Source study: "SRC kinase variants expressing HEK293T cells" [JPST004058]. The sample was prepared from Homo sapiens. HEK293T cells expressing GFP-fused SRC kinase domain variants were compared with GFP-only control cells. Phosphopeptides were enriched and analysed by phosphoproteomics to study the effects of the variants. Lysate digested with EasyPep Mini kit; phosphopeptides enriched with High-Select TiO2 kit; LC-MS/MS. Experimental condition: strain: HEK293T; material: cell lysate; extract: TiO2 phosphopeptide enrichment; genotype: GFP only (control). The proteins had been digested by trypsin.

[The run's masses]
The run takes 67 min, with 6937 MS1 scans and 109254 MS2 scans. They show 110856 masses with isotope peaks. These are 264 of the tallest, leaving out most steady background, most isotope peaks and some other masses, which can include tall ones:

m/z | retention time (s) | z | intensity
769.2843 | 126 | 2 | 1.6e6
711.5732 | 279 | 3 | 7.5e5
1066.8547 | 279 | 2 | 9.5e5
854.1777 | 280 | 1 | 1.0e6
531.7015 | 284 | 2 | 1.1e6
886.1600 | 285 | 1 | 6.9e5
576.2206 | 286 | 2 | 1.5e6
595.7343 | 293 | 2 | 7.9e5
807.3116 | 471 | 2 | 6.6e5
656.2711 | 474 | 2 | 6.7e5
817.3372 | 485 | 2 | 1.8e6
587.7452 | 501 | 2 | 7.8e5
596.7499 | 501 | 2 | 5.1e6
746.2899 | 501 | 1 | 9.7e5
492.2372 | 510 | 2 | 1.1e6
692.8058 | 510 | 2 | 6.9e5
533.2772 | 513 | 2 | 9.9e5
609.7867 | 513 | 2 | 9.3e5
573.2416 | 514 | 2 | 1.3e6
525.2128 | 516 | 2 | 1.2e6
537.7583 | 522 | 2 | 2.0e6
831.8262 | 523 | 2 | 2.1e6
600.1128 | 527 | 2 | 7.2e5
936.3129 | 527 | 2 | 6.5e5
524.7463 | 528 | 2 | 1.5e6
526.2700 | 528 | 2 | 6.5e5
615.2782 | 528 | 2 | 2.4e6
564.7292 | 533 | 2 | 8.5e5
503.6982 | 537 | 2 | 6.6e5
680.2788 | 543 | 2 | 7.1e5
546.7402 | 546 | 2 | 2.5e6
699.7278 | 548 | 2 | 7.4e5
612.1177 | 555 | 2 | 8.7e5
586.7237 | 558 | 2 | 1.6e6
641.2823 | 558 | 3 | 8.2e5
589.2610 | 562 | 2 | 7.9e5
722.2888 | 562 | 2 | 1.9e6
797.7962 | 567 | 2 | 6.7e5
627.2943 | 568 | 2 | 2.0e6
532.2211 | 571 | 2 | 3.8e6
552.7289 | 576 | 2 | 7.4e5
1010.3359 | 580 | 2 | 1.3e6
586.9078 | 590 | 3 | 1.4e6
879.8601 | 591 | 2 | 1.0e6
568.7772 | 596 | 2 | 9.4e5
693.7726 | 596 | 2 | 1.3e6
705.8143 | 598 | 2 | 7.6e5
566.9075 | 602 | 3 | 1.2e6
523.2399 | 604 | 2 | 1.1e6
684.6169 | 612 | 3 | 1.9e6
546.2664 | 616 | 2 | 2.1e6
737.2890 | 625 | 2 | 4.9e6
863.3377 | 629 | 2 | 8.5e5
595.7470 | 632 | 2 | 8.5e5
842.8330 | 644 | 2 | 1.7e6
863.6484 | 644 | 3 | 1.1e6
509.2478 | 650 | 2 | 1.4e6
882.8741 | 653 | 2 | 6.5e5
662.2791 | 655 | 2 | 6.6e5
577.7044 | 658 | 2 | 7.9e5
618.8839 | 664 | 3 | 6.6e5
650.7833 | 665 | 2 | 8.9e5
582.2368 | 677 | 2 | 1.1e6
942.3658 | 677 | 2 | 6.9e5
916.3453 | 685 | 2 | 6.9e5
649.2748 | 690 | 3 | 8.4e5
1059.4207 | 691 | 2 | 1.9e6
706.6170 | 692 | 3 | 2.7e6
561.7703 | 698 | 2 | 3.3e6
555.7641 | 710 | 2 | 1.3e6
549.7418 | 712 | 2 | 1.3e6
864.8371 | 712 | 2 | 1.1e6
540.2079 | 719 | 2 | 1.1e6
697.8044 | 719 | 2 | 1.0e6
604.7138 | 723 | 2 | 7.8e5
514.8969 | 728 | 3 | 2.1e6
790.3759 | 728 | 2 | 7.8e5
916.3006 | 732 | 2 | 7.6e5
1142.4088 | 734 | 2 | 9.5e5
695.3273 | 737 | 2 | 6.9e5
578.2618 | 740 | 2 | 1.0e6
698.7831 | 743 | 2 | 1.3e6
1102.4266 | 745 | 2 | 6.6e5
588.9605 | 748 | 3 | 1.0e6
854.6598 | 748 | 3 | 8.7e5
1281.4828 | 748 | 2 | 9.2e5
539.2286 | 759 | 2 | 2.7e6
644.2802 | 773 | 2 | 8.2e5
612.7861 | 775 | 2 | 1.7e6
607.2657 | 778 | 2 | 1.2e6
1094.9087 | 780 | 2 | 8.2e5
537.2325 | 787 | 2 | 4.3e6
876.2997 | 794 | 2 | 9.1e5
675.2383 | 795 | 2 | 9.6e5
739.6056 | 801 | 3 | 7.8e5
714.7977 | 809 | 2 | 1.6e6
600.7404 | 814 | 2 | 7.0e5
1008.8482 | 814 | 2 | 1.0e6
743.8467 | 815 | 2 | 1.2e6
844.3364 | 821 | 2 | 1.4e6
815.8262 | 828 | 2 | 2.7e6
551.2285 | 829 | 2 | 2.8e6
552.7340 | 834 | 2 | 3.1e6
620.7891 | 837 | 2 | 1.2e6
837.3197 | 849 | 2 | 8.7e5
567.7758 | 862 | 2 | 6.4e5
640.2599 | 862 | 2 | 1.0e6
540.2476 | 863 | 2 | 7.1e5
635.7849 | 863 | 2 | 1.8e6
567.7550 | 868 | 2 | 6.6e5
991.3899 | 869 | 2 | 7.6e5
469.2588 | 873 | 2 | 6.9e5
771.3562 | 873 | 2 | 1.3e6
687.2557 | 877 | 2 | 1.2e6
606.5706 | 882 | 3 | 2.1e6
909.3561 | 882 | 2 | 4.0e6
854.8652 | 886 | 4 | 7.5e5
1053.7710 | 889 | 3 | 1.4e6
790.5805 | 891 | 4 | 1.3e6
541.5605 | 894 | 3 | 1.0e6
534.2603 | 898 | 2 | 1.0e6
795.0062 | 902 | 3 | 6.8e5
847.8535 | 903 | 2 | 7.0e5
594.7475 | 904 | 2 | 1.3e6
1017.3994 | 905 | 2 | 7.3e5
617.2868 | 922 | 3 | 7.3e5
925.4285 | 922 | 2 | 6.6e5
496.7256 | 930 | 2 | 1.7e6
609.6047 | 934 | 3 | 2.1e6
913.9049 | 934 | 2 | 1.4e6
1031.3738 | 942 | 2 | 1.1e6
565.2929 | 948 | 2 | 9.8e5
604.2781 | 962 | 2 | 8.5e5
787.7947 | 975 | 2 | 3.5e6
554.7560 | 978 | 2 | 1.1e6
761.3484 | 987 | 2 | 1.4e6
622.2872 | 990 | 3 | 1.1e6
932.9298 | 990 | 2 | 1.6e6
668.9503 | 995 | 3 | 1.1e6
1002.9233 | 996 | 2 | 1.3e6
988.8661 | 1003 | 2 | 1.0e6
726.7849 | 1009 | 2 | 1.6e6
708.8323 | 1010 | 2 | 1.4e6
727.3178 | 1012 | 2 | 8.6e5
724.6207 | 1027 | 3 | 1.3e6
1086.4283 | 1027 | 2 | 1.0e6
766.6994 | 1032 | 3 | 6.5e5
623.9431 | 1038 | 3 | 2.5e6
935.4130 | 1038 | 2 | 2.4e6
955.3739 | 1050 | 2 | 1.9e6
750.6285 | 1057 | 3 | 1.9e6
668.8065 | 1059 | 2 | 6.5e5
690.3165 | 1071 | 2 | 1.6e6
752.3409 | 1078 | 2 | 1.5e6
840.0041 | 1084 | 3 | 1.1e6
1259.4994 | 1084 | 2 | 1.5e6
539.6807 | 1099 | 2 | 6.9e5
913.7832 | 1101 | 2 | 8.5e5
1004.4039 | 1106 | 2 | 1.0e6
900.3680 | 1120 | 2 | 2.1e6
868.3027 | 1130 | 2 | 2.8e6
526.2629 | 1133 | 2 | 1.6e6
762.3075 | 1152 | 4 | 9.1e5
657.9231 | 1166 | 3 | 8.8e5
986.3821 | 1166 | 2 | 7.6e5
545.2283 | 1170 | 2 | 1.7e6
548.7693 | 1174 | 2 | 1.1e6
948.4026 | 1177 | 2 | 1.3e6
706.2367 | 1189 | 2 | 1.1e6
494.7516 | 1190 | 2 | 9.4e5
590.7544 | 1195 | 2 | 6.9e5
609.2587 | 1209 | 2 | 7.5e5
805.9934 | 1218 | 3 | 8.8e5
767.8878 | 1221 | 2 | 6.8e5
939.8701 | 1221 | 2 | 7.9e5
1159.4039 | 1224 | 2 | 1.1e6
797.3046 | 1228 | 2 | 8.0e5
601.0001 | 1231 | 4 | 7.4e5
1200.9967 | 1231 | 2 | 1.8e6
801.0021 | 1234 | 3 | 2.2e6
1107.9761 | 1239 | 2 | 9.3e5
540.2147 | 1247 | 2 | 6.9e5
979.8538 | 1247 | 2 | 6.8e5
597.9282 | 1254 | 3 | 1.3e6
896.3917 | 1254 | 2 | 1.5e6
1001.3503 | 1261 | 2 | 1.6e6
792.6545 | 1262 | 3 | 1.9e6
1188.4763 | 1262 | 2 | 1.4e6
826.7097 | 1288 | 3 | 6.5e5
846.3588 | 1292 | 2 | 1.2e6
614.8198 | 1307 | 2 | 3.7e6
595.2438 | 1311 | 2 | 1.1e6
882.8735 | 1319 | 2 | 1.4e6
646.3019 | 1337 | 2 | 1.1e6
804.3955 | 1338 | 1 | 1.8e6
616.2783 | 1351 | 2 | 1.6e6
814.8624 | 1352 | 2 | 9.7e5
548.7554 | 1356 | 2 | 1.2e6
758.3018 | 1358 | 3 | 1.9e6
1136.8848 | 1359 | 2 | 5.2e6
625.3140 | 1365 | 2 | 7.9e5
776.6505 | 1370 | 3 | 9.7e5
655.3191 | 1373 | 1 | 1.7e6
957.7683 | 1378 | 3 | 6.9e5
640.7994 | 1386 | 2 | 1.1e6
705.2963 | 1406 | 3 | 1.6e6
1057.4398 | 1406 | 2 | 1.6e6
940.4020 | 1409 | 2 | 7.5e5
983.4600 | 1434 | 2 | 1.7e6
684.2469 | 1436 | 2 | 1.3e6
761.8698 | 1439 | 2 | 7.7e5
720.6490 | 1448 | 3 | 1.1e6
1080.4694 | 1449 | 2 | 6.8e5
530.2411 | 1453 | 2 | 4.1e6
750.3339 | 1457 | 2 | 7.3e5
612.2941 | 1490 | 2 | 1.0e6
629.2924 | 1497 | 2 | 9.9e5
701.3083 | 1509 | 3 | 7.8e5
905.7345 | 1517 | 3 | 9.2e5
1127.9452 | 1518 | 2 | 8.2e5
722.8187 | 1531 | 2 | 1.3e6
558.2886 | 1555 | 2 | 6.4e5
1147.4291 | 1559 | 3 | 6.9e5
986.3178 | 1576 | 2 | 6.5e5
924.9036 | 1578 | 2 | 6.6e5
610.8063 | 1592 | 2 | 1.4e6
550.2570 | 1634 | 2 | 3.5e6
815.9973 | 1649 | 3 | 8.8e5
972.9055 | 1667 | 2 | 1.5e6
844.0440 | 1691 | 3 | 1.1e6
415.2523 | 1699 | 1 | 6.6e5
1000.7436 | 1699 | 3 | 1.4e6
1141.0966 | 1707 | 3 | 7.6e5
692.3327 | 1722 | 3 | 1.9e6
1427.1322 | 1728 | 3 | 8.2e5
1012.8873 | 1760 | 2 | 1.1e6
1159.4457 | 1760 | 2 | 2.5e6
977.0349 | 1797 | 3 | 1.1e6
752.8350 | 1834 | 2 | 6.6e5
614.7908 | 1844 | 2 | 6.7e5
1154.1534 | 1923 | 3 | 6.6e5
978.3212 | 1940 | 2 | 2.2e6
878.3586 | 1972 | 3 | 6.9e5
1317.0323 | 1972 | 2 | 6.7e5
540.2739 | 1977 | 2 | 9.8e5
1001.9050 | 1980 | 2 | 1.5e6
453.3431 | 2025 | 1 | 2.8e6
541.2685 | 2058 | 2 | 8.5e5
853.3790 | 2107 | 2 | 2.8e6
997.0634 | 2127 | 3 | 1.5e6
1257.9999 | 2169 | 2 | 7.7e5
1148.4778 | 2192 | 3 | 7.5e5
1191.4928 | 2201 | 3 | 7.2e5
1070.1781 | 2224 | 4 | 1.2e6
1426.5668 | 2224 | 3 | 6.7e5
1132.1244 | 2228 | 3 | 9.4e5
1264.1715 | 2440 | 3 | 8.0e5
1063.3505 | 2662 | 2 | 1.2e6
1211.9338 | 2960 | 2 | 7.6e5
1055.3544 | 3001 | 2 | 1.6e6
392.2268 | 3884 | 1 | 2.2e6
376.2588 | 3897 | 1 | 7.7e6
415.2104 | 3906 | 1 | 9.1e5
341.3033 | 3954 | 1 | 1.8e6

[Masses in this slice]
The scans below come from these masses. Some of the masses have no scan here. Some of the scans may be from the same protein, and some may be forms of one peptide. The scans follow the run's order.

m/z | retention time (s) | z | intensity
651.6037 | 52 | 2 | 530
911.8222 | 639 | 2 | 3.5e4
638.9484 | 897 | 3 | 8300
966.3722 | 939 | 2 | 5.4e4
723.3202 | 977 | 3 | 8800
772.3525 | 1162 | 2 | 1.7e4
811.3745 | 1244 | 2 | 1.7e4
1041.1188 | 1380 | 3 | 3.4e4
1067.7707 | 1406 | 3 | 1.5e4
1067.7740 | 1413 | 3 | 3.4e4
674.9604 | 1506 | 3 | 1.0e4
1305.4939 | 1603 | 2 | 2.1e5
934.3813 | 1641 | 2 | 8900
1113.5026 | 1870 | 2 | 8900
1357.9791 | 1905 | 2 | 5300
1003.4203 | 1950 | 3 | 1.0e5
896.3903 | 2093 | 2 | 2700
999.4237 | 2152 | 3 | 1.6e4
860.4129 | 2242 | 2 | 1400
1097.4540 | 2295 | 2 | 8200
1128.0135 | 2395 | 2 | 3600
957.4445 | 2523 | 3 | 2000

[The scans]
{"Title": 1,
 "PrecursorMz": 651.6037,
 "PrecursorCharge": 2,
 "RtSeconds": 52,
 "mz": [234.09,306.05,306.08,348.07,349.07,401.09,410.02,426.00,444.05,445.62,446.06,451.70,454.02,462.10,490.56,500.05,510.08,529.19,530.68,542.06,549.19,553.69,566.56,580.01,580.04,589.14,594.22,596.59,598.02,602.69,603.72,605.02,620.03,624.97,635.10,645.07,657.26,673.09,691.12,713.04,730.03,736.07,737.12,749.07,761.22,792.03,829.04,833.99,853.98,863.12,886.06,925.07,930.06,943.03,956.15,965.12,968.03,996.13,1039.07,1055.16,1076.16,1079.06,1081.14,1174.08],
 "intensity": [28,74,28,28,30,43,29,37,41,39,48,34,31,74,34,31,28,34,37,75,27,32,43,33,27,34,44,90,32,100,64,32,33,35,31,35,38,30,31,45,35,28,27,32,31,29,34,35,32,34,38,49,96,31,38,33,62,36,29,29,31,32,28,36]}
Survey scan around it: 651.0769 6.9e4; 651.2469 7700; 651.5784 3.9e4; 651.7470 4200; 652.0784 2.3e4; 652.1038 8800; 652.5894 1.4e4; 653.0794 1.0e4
Fragment ions: nothing assigned
Assignment: unidentified

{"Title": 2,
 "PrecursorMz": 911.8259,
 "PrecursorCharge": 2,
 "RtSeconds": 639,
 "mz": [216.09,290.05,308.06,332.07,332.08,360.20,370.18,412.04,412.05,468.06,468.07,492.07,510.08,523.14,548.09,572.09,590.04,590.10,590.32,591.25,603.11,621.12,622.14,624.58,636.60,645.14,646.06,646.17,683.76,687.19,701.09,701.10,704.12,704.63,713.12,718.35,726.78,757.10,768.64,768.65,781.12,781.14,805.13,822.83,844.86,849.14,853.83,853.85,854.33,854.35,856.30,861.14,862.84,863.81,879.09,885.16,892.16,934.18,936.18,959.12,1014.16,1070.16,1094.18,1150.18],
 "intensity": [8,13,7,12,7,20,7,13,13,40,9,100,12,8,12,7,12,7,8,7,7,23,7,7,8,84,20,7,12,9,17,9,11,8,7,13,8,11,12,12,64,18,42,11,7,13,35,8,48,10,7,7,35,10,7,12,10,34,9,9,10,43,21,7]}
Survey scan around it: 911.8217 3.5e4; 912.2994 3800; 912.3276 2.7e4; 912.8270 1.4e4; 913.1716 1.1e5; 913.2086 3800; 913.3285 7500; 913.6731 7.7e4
Fragment ions: 360.20 is y(3) | 683.76 is y(11)-NH3++ | 687.19 is b(7) | 718.35 is y(6) | 726.78 is y(12)-H3PO4++ | 862.84 is precursor-H3PO4++
Assignment: GGASS[Phospho]SC[Carbamidomethyl]C[Carbamidomethyl]EEEQTQGR
Confidence: possible
Lower-ranked matches: GGASSS[Phospho]C[Carbamidomethyl]C[Carbamidomethyl]EEEQTQGR [possible]; GGAS[Phospho]SSC[Carbamidomethyl]C[Carbamidomethyl]EEEQTQGR [unlikely]

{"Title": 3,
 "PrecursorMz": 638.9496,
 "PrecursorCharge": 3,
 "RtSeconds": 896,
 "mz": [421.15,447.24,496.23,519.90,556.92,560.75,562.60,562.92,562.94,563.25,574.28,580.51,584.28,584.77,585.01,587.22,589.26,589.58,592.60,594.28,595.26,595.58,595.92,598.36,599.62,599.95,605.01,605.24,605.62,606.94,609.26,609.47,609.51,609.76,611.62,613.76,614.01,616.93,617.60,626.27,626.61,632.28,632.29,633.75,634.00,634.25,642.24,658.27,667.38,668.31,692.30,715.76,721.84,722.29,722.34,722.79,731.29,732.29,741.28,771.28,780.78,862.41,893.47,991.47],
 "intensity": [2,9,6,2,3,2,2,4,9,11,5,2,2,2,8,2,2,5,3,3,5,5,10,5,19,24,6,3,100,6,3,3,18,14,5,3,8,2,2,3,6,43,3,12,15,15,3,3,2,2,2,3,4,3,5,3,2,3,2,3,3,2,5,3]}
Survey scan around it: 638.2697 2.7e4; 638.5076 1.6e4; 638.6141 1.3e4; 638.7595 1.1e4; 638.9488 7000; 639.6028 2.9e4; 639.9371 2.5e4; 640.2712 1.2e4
Fragment ions: 574.28 is y(8)++ | 595.26 is y(13)+++ | 605.62 is precursor-H3PO4+++ | 632.28 is precursor-H2O+++ | 668.31 is b(6)-H3PO4 | 692.30 is b(11)-H3PO4++ | 721.84 is y(11)-H3PO4++ | 722.29 is y(10)++ | 722.34 is y(11)-H3PO4++ 13C | 722.79 is y(10)++ 13C | 732.29 is b(11)-H2O++ | 741.28 is b(11)++ | 862.41 is y(6)
Assignment: ESRPS[Phospho]EEREWDREK via the M+2 peak
Confidence: possible
Lower-ranked matches: ES[Phospho]RPSEEREWDREK via the M+2 peak [unlikely]

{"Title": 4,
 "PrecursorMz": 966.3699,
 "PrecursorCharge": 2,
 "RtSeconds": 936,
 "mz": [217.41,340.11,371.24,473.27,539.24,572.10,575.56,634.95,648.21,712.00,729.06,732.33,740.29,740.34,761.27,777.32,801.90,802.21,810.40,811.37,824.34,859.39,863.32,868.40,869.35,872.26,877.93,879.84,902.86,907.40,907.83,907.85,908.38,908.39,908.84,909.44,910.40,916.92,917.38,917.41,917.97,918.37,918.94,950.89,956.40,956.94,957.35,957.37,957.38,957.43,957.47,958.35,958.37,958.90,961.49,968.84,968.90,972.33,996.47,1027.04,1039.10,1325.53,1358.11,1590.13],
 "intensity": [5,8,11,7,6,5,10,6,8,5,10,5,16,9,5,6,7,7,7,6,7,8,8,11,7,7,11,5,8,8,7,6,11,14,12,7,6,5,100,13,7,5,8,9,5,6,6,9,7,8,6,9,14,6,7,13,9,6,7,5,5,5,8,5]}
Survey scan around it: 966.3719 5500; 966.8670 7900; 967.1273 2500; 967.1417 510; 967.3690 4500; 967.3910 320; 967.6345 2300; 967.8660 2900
Fragment ions: nothing assigned
Assignment: unidentified

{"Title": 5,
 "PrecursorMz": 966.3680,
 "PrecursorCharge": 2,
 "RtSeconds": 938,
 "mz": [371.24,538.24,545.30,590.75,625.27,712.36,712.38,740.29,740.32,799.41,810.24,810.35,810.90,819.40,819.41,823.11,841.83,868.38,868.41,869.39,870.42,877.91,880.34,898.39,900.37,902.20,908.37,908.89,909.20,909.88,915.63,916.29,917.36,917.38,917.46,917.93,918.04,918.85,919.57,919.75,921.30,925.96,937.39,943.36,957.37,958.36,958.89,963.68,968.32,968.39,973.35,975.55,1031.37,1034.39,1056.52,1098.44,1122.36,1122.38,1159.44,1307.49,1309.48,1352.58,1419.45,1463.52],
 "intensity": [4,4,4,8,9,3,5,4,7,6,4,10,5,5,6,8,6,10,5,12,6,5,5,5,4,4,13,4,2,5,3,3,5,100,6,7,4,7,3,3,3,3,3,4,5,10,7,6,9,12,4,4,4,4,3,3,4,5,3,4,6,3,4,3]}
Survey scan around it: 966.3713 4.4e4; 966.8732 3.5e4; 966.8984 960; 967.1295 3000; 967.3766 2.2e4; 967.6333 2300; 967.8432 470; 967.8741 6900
Fragment ions: 371.24 is y(3) | 538.24 is y(4) | 625.27 is y(5) | 712.38 is b(7)-H3PO4 | 740.29 is y(6) | 799.41 is b(8)-H3PO4 | 810.35 is b(7) | 917.38 is precursor-H3PO4++ | 937.39 is y(8)-H3PO4 | 957.37 is precursor-H2O++ | 1122.38 is y(9) | 1307.49 is b(11) | 1352.58 is y(12)-H3PO4 | 1463.52 is b(13)-H3PO4
Assignment: S[Phospho]SARLSQSS[Phospho]QDSS[Phospho]PVR
Confidence: unlikely
Lower-ranked matches: SS[Phospho]ARLSQSS[Phospho]QDSS[Phospho]PVR [unlikely]

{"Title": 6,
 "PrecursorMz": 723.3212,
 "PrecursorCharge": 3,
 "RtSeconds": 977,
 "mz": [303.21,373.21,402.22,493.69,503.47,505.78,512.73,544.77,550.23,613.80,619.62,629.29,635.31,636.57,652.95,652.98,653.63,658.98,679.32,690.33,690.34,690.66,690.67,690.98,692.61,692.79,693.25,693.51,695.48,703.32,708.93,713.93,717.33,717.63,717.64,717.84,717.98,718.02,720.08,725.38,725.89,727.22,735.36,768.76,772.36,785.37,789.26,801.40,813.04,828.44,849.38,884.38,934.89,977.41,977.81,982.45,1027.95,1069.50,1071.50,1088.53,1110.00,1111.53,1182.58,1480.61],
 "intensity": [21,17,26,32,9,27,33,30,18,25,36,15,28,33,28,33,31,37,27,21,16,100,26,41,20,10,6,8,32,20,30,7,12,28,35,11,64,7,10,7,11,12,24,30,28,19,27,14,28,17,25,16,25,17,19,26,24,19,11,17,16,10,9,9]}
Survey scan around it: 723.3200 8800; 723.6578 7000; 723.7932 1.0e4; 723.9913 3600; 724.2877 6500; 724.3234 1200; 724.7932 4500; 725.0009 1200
Fragment ions: 303.21 is y(2) | 373.21 is b(4) | 493.69 is y(7)++ | 544.77 is y(9)-H3PO4++ | 550.23 is y(8)++ | 690.34 is y(5) | 690.66 is precursor-H3PO4+++ | 692.79 is y(11)-NH3++ | 717.33 is precursor-H2O+++ | 717.64 is precursor-NH3+++ | 849.38 is y(14)-H3PO4++ | 884.38 is b(16)-H3PO4++ | 977.41 is y(16)++ | 982.45 is b(9) | 1027.95 is y(17)++ | 1069.50 is b(10) | 1088.53 is y(9)-H3PO4 | 1182.58 is b(11)
Assignment: LTSAHQENTSLS[Phospho]EEEERK
Confidence: probable

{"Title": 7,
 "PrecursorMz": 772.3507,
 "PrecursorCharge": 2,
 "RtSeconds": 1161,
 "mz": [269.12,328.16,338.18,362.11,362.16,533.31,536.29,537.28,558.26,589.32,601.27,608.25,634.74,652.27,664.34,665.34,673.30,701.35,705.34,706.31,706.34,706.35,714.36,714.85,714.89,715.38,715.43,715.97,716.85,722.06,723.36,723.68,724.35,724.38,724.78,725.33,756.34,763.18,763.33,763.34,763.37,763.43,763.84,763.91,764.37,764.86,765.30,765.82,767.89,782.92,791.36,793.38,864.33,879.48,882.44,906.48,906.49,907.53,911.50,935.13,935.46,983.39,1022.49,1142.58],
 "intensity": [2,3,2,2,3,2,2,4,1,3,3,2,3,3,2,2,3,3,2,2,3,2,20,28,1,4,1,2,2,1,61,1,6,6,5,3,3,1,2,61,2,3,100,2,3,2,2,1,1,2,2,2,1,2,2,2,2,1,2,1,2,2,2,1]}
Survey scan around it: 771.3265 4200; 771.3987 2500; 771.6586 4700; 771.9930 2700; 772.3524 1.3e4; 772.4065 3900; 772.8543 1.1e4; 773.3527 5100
Fragment ions: 269.12 is b(3)-H3PO4 | 338.18 is y(2) | 536.29 is y(4) | 664.34 is y(5) | 723.36 is precursor-H3PO4++ | 763.34 is precursor-H2O++ | 763.84 is precursor-NH3++ | 793.38 is y(6) | 906.48 is y(7)
Assignment: QAS[Phospho]RDLEQPTYR
Confidence: confident

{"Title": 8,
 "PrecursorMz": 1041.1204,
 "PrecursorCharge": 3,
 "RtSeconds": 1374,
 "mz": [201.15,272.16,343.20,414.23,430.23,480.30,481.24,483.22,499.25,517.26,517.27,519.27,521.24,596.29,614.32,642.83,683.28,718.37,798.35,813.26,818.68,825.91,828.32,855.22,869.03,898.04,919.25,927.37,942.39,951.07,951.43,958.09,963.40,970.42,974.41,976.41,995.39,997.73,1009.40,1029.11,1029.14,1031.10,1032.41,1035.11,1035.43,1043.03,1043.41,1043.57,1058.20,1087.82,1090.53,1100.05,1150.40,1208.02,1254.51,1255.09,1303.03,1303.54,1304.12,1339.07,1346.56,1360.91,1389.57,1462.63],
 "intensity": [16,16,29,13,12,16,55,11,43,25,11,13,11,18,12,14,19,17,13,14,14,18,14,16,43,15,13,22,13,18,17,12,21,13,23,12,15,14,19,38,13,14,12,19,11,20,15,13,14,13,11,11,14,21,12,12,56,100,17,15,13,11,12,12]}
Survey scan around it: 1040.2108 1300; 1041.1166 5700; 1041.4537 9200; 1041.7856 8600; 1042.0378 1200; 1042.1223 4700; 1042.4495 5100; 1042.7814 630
Fragment ions: 272.16 is b(3) | 343.20 is b(4) | 430.23 is b(5) | 499.25 is b(6)-H2O | 517.26 is b(6) | 596.29 is b(7)-H2O | 614.32 is b(7) | 974.41 is y(26)+++ | 1035.11 is precursor-H2O+++ | 1035.43 is precursor-NH3+++ | 1254.51 is y(21)++ | 1303.03 is y(22)++ | 1303.54 is y(22)++ 13C | 1346.56 is y(23)++
Assignment: SLAASSPPPC[Carbamidomethyl]SQPSQC[Carbamidomethyl]PEEKPQESS[Phospho]PMK
Confidence: possible
Lower-ranked matches: SLAASSPPPC[Carbamidomethyl]SQPSQC[Carbamidomethyl]PEEKPQES[Phospho]SPMK [unlikely]

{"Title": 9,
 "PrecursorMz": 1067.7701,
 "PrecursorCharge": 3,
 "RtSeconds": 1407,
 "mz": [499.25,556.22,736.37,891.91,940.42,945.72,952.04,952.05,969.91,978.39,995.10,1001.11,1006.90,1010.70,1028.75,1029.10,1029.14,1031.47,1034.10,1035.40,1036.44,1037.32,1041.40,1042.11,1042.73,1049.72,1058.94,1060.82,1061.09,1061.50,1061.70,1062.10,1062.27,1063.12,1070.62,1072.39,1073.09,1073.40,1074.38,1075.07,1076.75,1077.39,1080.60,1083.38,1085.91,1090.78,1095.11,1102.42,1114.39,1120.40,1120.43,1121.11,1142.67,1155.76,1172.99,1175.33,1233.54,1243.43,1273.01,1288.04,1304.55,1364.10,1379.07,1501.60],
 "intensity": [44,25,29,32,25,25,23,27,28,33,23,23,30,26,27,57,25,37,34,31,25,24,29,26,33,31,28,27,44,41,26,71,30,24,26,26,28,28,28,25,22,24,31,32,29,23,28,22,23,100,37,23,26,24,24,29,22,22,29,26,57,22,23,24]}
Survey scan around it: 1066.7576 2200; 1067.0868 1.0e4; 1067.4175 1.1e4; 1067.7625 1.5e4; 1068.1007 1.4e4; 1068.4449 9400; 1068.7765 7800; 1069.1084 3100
Fragment ions: 499.25 is b(6)-H3PO4 | 969.91 is y(16)++ | 1062.10 is precursor-NH3+++
Assignment: S[Phospho]LAASSPPPC[Carbamidomethyl]SQPSQC[Carbamidomethyl]PEEKPQESS[Phospho]PMK
Confidence: unlikely
Lower-ranked matches: SLAASS[Phospho]PPPC[Carbamidomethyl]SQPSQC[Carbamidomethyl]PEEKPQESS[Phospho]PMK [unlikely]; SLAAS[Phospho]SPPPC[Carbamidomethyl]SQPSQC[Carbamidomethyl]PEEKPQESS[Phospho]PMK [unlikely]; SLAASS[Phospho]PPPC[Carbamidomethyl]SQPSQC[Carbamidomethyl]PEEKPQES[Phospho]SPMK [unlikely]

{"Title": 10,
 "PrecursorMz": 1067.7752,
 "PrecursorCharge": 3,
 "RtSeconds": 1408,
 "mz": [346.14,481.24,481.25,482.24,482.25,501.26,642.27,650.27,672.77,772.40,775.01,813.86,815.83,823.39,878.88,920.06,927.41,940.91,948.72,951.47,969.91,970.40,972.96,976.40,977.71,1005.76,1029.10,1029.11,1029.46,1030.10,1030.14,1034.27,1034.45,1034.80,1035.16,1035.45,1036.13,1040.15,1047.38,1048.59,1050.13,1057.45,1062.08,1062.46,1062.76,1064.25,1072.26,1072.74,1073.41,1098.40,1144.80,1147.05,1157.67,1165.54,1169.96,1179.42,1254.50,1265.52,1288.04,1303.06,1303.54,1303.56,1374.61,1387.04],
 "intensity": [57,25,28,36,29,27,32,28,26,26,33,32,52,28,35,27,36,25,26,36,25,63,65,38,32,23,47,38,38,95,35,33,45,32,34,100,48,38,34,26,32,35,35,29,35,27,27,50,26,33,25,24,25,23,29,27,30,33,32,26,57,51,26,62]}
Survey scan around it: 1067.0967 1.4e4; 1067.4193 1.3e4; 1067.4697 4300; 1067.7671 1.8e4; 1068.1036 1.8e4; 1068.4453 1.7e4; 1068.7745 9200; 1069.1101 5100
Fragment ions: 969.91 is y(16)++ | 1062.08 is precursor-NH3+++ | 1165.54 is b(12)-H3PO4 | 1254.50 is y(21)++ | 1303.06 is y(22)++ | 1303.56 is y(22)++ 13C
Assignment: SLAASS[Phospho]PPPC[Carbamidomethyl]SQPSQC[Carbamidomethyl]PEEKPQESS[Phospho]PMK
Confidence: unlikely
Lower-ranked matches: S[Phospho]LAASSPPPC[Carbamidomethyl]SQPSQC[Carbamidomethyl]PEEKPQESS[Phospho]PMK [unlikely]; SLAASS[Phospho]PPPC[Carbamidomethyl]SQPSQC[Carbamidomethyl]PEEKPQES[Phospho]SPMK [unlikely]; SLAAS[Phospho]SPPPC[Carbamidomethyl]SQPSQC[Carbamidomethyl]PEEKPQESS[Phospho]PMK [unlikely]

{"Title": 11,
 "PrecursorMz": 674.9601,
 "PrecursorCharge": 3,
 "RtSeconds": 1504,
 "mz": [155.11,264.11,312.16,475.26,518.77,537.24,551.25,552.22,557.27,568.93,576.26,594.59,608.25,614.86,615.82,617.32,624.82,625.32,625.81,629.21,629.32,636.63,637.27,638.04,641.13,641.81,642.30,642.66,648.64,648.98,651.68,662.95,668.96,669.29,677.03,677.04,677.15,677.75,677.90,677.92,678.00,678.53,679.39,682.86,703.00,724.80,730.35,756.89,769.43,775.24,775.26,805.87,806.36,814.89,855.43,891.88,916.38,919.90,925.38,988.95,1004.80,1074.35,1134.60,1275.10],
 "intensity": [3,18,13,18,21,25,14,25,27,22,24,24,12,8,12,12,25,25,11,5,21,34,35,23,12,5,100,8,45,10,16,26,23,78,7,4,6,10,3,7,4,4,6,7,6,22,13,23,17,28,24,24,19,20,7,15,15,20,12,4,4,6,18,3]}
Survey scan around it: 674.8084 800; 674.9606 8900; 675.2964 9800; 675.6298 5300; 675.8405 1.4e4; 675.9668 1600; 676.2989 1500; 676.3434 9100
Fragment ions: 475.26 is y(8)++ | 518.77 is y(9)++ | 594.59 is y(16)+++ | 608.25 is b(7) | 615.82 is y(11)-H2O++ | 624.82 is y(11)++ | 625.32 is y(11)++ 13C | 642.30 is precursor-H3PO4+++ | 668.96 is precursor-H2O+++ | 669.29 is precursor-NH3+++ | 769.43 is y(7)-NH3 | 775.24 is b(8) | 916.38 is b(18)-NH3++ | 919.90 is y(17)++ | 1074.35 is b(11)
Assignment: [Acetyl]-AAGGDHGS[Phospho]PDSYRSPLASR
Confidence: probable

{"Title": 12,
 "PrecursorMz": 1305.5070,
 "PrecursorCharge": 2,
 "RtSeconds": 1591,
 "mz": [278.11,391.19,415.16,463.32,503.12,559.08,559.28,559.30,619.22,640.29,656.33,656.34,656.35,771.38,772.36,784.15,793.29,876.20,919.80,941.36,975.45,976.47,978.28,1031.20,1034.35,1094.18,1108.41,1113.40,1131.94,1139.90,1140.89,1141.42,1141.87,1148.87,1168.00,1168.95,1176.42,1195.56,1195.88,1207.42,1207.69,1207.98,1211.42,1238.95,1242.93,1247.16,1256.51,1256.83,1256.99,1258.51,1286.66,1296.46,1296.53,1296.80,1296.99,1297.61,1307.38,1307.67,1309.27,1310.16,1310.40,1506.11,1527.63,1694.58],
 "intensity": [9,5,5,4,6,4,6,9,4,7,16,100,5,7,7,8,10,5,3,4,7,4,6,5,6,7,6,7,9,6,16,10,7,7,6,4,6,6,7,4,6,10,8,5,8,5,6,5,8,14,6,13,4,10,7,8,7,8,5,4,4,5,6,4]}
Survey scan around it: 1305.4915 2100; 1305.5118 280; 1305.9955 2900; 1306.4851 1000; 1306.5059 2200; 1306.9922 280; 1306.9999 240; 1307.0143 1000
Fragment ions: 278.11 is b(2) | 391.19 is y(3) | 559.28 is y(5) | 656.34 is y(6) | 793.29 is b(7) | 975.45 is y(9) | 1034.35 is b(9)-NH3 | 1108.41 is b(10) | 1256.51 is precursor-H3PO4++ | 1296.99 is precursor-NH3++
Assignment: NYAGEEEEEGSGSS[Phospho]EGFDPPATDR
Confidence: possible
Lower-ranked matches: NYAGEEEEEGSGS[Phospho]SEGFDPPATDR [unlikely]; NYAGEEEEEGS[Phospho]GSSEGFDPPATDR [unlikely]

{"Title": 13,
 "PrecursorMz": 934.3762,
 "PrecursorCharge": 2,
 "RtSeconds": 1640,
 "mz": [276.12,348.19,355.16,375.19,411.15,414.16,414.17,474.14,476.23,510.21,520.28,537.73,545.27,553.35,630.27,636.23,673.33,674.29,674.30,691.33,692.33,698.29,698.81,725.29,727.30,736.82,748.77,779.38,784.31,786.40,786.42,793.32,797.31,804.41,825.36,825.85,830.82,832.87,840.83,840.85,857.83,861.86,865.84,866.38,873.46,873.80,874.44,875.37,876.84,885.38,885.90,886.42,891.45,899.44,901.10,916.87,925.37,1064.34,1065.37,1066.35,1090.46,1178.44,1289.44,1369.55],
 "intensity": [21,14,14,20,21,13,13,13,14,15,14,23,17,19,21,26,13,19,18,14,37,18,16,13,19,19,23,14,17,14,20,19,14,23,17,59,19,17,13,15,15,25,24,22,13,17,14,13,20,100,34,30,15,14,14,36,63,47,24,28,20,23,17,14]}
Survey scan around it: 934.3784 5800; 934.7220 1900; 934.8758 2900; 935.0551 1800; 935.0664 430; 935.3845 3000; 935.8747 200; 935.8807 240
Fragment ions: 276.12 is b(3) | 375.19 is b(4) | 476.23 is b(5) | 674.30 is b(7)-NH3 | 691.33 is b(7) | 698.29 is y(13)-H3PO4++ | 784.31 is b(15)-H2O++ | 786.40 is b(8)-H2O | 793.32 is b(15)++ | 804.41 is b(8) | 825.85 is b(16)-H3PO4++ | 865.84 is b(16)-H2O++ | 885.38 is precursor-H3PO4++ | 891.45 is b(9) | 925.37 is precursor-H2O++ | 1064.34 is y(9)
Assignment: STSVTSQISN[Deamidated]GS[Phospho]HMSYT
Confidence: possible

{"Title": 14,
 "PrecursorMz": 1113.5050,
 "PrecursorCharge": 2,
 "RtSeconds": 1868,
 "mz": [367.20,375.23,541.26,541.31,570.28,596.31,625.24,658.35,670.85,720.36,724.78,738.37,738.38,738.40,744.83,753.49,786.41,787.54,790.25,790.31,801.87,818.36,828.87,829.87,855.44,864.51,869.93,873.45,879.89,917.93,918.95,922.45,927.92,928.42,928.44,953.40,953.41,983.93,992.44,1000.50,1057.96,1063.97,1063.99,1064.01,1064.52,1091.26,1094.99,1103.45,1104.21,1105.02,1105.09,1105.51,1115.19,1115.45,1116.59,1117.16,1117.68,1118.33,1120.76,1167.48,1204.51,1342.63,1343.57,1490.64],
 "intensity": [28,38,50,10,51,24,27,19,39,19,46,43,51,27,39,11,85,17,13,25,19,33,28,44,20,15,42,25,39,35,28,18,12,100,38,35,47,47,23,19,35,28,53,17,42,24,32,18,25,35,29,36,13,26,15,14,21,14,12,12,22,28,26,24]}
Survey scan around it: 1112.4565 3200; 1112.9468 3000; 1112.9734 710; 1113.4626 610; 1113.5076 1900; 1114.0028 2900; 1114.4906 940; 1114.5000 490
Fragment ions: 367.20 is internal-PTPA | 375.23 is y(3) | 541.26 is internal-PAPSTS | 570.28 is b(5) | 720.36 is b(7)-H2O | 738.37 is b(7) | 744.83 is y(13)++ | 786.41 is y(7) | 828.87 is y(15)++ | 855.44 is y(8)-H3PO4 | 922.45 is b(9) | 927.92 is y(17)++ | 953.41 is y(8) | 983.93 is y(18)-NH3++ | 992.44 is y(18)++ | 1064.52 is precursor-H3PO4++ | 1105.51 is y(10)-H3PO4 | 1342.63 is b(13)-H3PO4
Assignment: LEEPTPAPSTSYS[Phospho]PQADSLR
Confidence: probable

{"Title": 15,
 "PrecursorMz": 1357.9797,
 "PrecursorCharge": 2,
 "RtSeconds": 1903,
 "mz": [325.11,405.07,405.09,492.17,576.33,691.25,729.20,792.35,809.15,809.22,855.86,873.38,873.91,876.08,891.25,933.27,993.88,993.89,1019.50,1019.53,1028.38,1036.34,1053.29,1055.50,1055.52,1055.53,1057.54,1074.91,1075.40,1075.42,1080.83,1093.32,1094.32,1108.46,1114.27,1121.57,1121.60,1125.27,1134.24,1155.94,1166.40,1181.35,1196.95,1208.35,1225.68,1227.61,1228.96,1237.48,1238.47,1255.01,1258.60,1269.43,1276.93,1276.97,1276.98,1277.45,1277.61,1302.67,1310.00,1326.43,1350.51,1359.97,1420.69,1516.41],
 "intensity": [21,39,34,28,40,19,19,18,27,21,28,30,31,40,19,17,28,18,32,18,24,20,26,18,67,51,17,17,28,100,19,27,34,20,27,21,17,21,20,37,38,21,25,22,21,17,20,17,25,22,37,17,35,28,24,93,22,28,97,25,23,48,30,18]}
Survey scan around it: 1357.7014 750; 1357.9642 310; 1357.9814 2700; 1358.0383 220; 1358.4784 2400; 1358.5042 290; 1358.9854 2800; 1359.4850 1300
Fragment ions: nothing assigned
Assignment: no peptide assigned

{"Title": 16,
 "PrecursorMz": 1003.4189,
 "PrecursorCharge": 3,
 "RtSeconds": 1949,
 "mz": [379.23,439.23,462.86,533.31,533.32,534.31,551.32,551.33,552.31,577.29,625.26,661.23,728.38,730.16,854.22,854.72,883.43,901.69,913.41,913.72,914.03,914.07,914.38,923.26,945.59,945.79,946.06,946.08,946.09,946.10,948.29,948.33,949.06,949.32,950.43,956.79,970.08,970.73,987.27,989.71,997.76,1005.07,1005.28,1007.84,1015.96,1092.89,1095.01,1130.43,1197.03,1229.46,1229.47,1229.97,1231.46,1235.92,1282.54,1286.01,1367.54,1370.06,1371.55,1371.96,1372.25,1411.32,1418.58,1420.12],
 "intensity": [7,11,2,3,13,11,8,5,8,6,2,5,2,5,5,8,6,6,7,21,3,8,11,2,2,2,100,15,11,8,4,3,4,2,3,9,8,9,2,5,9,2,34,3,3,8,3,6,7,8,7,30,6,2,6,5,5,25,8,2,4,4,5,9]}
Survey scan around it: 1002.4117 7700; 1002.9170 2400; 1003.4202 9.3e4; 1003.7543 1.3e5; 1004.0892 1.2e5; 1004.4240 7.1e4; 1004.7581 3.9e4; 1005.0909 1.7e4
Fragment ions: 533.31 is b(6)-H2O | 551.32 is b(6) | 946.06 is y(24)+++ | 949.32 is y(7) | 1092.89 is y(17)-H2O++ | 1130.43 is y(18)++ | 1229.47 is y(20)++ | 1286.01 is y(21)++ | 1370.06 is y(23)++ | 1418.58 is y(24)++
Assignment: TAPPALPTGYDSEEEEESRPMS[Phospho]YDEK
Confidence: unlikely
Lower-ranked matches: TAPPALPTGYDSEEEEESRPMSY[Phospho]DEK [unlikely]; TAPPALPTGYDSEEEEES[Phospho]RPMSYDEK [unlikely]; TAPPALPTGY[Phospho]DSEEEEESRPMSYDEK [unlikely]

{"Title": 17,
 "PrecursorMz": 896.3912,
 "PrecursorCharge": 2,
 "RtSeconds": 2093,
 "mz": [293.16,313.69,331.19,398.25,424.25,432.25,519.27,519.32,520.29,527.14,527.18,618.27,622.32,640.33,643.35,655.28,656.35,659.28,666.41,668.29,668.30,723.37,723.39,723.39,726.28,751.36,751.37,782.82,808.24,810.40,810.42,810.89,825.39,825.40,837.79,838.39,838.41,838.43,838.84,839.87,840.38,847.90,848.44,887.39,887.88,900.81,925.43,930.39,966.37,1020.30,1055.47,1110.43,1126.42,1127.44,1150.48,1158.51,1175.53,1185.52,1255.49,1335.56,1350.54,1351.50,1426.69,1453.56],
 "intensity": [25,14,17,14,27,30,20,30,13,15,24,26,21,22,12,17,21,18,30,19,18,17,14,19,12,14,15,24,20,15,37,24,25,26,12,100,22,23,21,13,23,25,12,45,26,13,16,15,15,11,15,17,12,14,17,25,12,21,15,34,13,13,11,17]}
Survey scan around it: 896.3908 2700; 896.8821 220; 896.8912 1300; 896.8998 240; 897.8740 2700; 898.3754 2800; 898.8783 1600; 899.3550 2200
Fragment ions: 331.19 is y(3) | 424.25 is b(5)-H2O | 432.25 is y(4) | 519.27 is y(5) | 527.14 is internal-TS[Phospho]EE | 640.33 is b(7)-H3PO4 | 723.37 is y(7) | 726.28 is y(13)++ | 782.82 is y(14)++ | 810.40 is y(8) | 887.39 is precursor-H2O++ | 887.88 is precursor-NH3++ | 925.43 is y(9) | 1126.42 is b(11) | 1175.53 is b(12)-H3PO4 | 1255.49 is b(12)-H2O | 1350.54 is y(12)
Assignment: GGLLTS[Phospho]EEDSGFSTSPK
Confidence: possible
Lower-ranked matches: GGLLT[Phospho]SEEDSGFSTSPK [possible]

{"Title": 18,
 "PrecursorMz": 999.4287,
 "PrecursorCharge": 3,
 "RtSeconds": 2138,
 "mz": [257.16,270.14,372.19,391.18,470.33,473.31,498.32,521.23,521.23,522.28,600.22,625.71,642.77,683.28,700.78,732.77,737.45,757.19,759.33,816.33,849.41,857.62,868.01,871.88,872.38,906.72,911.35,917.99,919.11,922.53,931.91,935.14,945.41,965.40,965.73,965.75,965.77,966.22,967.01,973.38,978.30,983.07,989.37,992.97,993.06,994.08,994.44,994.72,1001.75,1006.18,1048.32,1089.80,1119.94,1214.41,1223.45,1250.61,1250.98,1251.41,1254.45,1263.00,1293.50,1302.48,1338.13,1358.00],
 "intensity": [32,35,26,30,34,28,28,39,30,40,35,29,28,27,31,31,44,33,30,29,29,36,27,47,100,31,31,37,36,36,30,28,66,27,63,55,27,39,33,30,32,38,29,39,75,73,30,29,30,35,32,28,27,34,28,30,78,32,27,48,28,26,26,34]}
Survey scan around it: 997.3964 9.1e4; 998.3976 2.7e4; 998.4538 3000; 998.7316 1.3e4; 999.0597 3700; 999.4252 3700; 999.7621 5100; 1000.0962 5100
Fragment ions: nothing assigned
Assignment: unknown

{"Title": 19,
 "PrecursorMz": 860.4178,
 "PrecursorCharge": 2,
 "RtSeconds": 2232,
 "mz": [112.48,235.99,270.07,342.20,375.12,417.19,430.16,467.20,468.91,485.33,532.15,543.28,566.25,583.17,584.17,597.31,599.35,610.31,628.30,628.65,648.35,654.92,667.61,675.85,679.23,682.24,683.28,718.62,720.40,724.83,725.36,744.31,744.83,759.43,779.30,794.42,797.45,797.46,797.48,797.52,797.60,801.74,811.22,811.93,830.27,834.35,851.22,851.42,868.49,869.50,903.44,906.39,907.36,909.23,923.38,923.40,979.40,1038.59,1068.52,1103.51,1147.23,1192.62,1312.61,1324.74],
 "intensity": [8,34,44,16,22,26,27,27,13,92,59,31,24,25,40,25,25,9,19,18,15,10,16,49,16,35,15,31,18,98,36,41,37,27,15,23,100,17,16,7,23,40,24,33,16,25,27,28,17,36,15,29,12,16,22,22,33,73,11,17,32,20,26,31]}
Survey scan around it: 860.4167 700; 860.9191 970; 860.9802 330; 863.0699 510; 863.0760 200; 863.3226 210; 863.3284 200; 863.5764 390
Fragment ions: 583.17 is b(5) | 599.35 is y(5) | 682.24 is b(6) | 797.45 is y(7) | 851.42 is precursor-H2O++ | 868.49 is y(8) | 923.38 is b(9) | 1038.59 is y(10)
Assignment: QTS[Phospho]GEVGLAPTDPVLR
Confidence: possible
Lower-ranked matches: QT[Phospho]SGEVGLAPTDPVLR [possible]

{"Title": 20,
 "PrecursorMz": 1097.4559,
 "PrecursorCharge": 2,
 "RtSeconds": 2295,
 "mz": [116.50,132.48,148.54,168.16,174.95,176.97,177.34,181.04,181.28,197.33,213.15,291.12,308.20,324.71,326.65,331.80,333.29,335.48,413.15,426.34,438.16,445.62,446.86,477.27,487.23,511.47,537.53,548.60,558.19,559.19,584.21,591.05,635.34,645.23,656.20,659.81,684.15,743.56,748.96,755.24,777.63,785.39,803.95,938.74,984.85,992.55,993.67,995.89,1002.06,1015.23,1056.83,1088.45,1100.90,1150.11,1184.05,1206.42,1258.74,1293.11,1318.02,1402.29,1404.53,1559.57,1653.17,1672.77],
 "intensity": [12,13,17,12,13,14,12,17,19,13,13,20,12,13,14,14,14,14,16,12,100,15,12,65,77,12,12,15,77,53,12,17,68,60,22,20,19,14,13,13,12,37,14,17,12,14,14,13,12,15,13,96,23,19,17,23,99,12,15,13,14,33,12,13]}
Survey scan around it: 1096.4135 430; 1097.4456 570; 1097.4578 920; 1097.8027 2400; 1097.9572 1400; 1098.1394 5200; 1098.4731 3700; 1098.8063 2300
Fragment ions: 477.27 is b(4) | 558.19 is y(4) | 635.34 is b(6) | 645.23 is y(5) | 1088.45 is precursor-H2O++ | 1559.57 is y(13)
Assignment: LSYLSAPGSEYSMYSTDS[Phospho]R
Confidence: unlikely
Lower-ranked matches: LSYLSAPGSEYSMYS[Phospho]TDSR [unlikely]; LSYLSAPGSEYS[Phospho]MYSTDSR [unlikely]; LSYLSAPGSEYSMYST[Phospho]DSR [unlikely]

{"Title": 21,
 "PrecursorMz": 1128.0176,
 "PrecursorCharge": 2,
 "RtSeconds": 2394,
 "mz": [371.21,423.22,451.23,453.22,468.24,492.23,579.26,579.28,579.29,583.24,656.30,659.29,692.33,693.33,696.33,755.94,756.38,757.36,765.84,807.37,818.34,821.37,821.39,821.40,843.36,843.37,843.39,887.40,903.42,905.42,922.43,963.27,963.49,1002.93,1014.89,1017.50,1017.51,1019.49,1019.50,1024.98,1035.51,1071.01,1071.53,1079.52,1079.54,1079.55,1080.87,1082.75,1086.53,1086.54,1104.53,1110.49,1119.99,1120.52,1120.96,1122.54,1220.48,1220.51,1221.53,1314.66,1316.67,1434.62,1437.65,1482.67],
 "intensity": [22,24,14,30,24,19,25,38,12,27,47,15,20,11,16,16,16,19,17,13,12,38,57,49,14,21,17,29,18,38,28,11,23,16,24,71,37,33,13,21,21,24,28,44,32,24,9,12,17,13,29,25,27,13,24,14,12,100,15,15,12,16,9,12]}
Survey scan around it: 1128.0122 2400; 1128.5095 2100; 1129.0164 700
Fragment ions: 492.23 is y(4) | 579.28 is b(5) | 693.33 is b(6) | 821.37 is b(7) | 843.37 is y(7) | 922.43 is b(8) | 1017.50 is b(9)-H2O | 1035.51 is b(9) | 1104.53 is b(10)-H3PO4 | 1122.54 is y(10)-H3PO4 | 1220.51 is y(10) | 1314.66 is b(12)-H3PO4 | 1434.62 is y(12) | 1482.67 is b(13)-NH3
Assignment: [Gln->pyro-Glu]-QPLEQNQTIS[Phospho]PLSTYEESK
Confidence: likely
Lower-ranked matches: [Gln->pyro-Glu]-QPLEQNQTISPLS[Phospho]TYEESK [unlikely]; [Gln->pyro-Glu]-QPLEQNQTISPLST[Phospho]YEESK [unlikely]

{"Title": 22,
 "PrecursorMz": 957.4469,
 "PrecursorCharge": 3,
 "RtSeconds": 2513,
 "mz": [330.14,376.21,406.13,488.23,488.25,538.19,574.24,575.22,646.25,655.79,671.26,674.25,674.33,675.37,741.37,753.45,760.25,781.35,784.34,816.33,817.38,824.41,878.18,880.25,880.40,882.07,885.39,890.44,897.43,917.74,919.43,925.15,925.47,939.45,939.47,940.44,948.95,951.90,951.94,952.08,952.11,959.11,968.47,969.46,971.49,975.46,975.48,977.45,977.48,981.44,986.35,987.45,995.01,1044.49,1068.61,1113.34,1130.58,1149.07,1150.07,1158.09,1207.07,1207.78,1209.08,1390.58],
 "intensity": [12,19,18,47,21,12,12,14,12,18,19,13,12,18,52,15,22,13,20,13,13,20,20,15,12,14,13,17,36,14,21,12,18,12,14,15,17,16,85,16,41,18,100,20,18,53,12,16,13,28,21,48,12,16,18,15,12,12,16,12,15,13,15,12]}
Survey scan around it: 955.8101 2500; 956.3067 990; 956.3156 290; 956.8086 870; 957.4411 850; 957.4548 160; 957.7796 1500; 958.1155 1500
Fragment ions: 330.14 is b(4) | 488.23 is y(9)++ | 671.26 is b(7) | 781.35 is y(7) | 880.40 is b(9)-NH3 | 897.43 is b(9) | 951.94 is y(18)++ | 968.47 is b(10) | 975.46 is y(9) | 987.45 is y(19)++ | 995.01 is y(20)-H3PO4++ | 1149.07 is y(22)++ | 1390.58 is b(14)
Assignment: AGSNEDPILAPSGT[Phospho]PPPTIPPDETFGGR
Confidence: likely
Lower-ranked matches: AGSNEDPILAPS[Phospho]GTPPPTIPPDETFGGR [unlikely]; AGSNEDPILAPSGTPPPT[Phospho]IPPDETFGGR [unlikely]

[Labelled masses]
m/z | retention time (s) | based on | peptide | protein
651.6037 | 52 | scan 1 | unlabelled | -
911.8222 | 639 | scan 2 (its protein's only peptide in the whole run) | GGASS[Phospho]SC[Carbamidomethyl]C[Carbamidomethyl]EEEQTQGR (site uncertain) | TSR3 (rests on one peptide)
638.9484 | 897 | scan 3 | ESRPS[Phospho]EEREWDREK via the M+2 peak (only a guess) | EIF3A, if the peptide is right
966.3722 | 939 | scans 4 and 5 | S[Phospho]SARLSQSS[Phospho]QDSS[Phospho]PVR (only a guess) | KAT7, if the peptide is right
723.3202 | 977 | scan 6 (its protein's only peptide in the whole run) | LTSAHQENTSLS[Phospho]EEEERK | OVOL2 (rests on one peptide)
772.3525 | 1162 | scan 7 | QAS[Phospho]RDLEQPTYR | TJP1
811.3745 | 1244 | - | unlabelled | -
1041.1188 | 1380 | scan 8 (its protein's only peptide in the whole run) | SLAASSPPPC[Carbamidomethyl]SQPSQC[Carbamidomethyl]PEEKPQESS[Phospho]PMK (only a guess) | TSEN54, if the peptide is right (rests on one peptide)
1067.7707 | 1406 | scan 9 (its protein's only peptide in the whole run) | S[Phospho]LAASSPPPC[Carbamidomethyl]SQPSQC[Carbamidomethyl]PEEKPQESS[Phospho]PMK (only a guess) | TSEN54, if the peptide is right (rests on one peptide)
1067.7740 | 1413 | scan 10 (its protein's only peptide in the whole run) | SLAASS[Phospho]PPPC[Carbamidomethyl]SQPSQC[Carbamidomethyl]PEEKPQESS[Phospho]PMK (only a guess) | TSEN54, if the peptide is right (rests on one peptide)
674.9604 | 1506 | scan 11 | [Acetyl]-AAGGDHGS[Phospho]PDSYRSPLASR | ADSL
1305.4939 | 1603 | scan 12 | NYAGEEEEEGSGSS[Phospho]EGFDPPATDR (site uncertain) | YBX3
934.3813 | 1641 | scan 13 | STSVTSQISN[Deamidated]GS[Phospho]HMSYT (uncertain) | TAOK1, if the peptide is right
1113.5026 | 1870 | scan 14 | LEEPTPAPSTSYS[Phospho]PQADSLR | TJP1
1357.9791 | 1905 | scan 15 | unlabelled | -
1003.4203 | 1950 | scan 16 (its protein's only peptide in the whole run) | TAPPALPTGYDSEEEEESRPMS[Phospho]YDEK (only a guess) | BRD2, if the peptide is right (rests on one peptide)
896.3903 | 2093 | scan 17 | GGLLTS[Phospho]EEDSGFSTSPK (site uncertain) | ZNF148
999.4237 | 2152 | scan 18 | unlabelled | -
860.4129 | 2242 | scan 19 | QTS[Phospho]GEVGLAPTDPVLR (site uncertain) | RNF169
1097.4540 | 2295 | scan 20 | LSYLSAPGSEYSMYSTDS[Phospho]R (only a guess) | TJP1, if the peptide is right
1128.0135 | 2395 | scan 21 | [Gln->pyro-Glu]-QPLEQNQTIS[Phospho]PLSTYEESK (site uncertain) | ZNF148
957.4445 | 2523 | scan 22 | AGSNEDPILAPSGT[Phospho]PPPTIPPDETFGGR (site uncertain) | PELP1

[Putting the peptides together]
- Scans 7 and 14: 2 peptides of Tight junction protein 1 (TJP1, Q07157). These scans cover residues 956-975 and 1049-1060 of its 1748 residues. Scan 20 may belong here too.
- Scans 17 and 21: 2 peptides of Zinc finger protein 148 (ZNF148, Q9UQR1). These scans cover residues 292-308 and 403-421 of its 794 residues.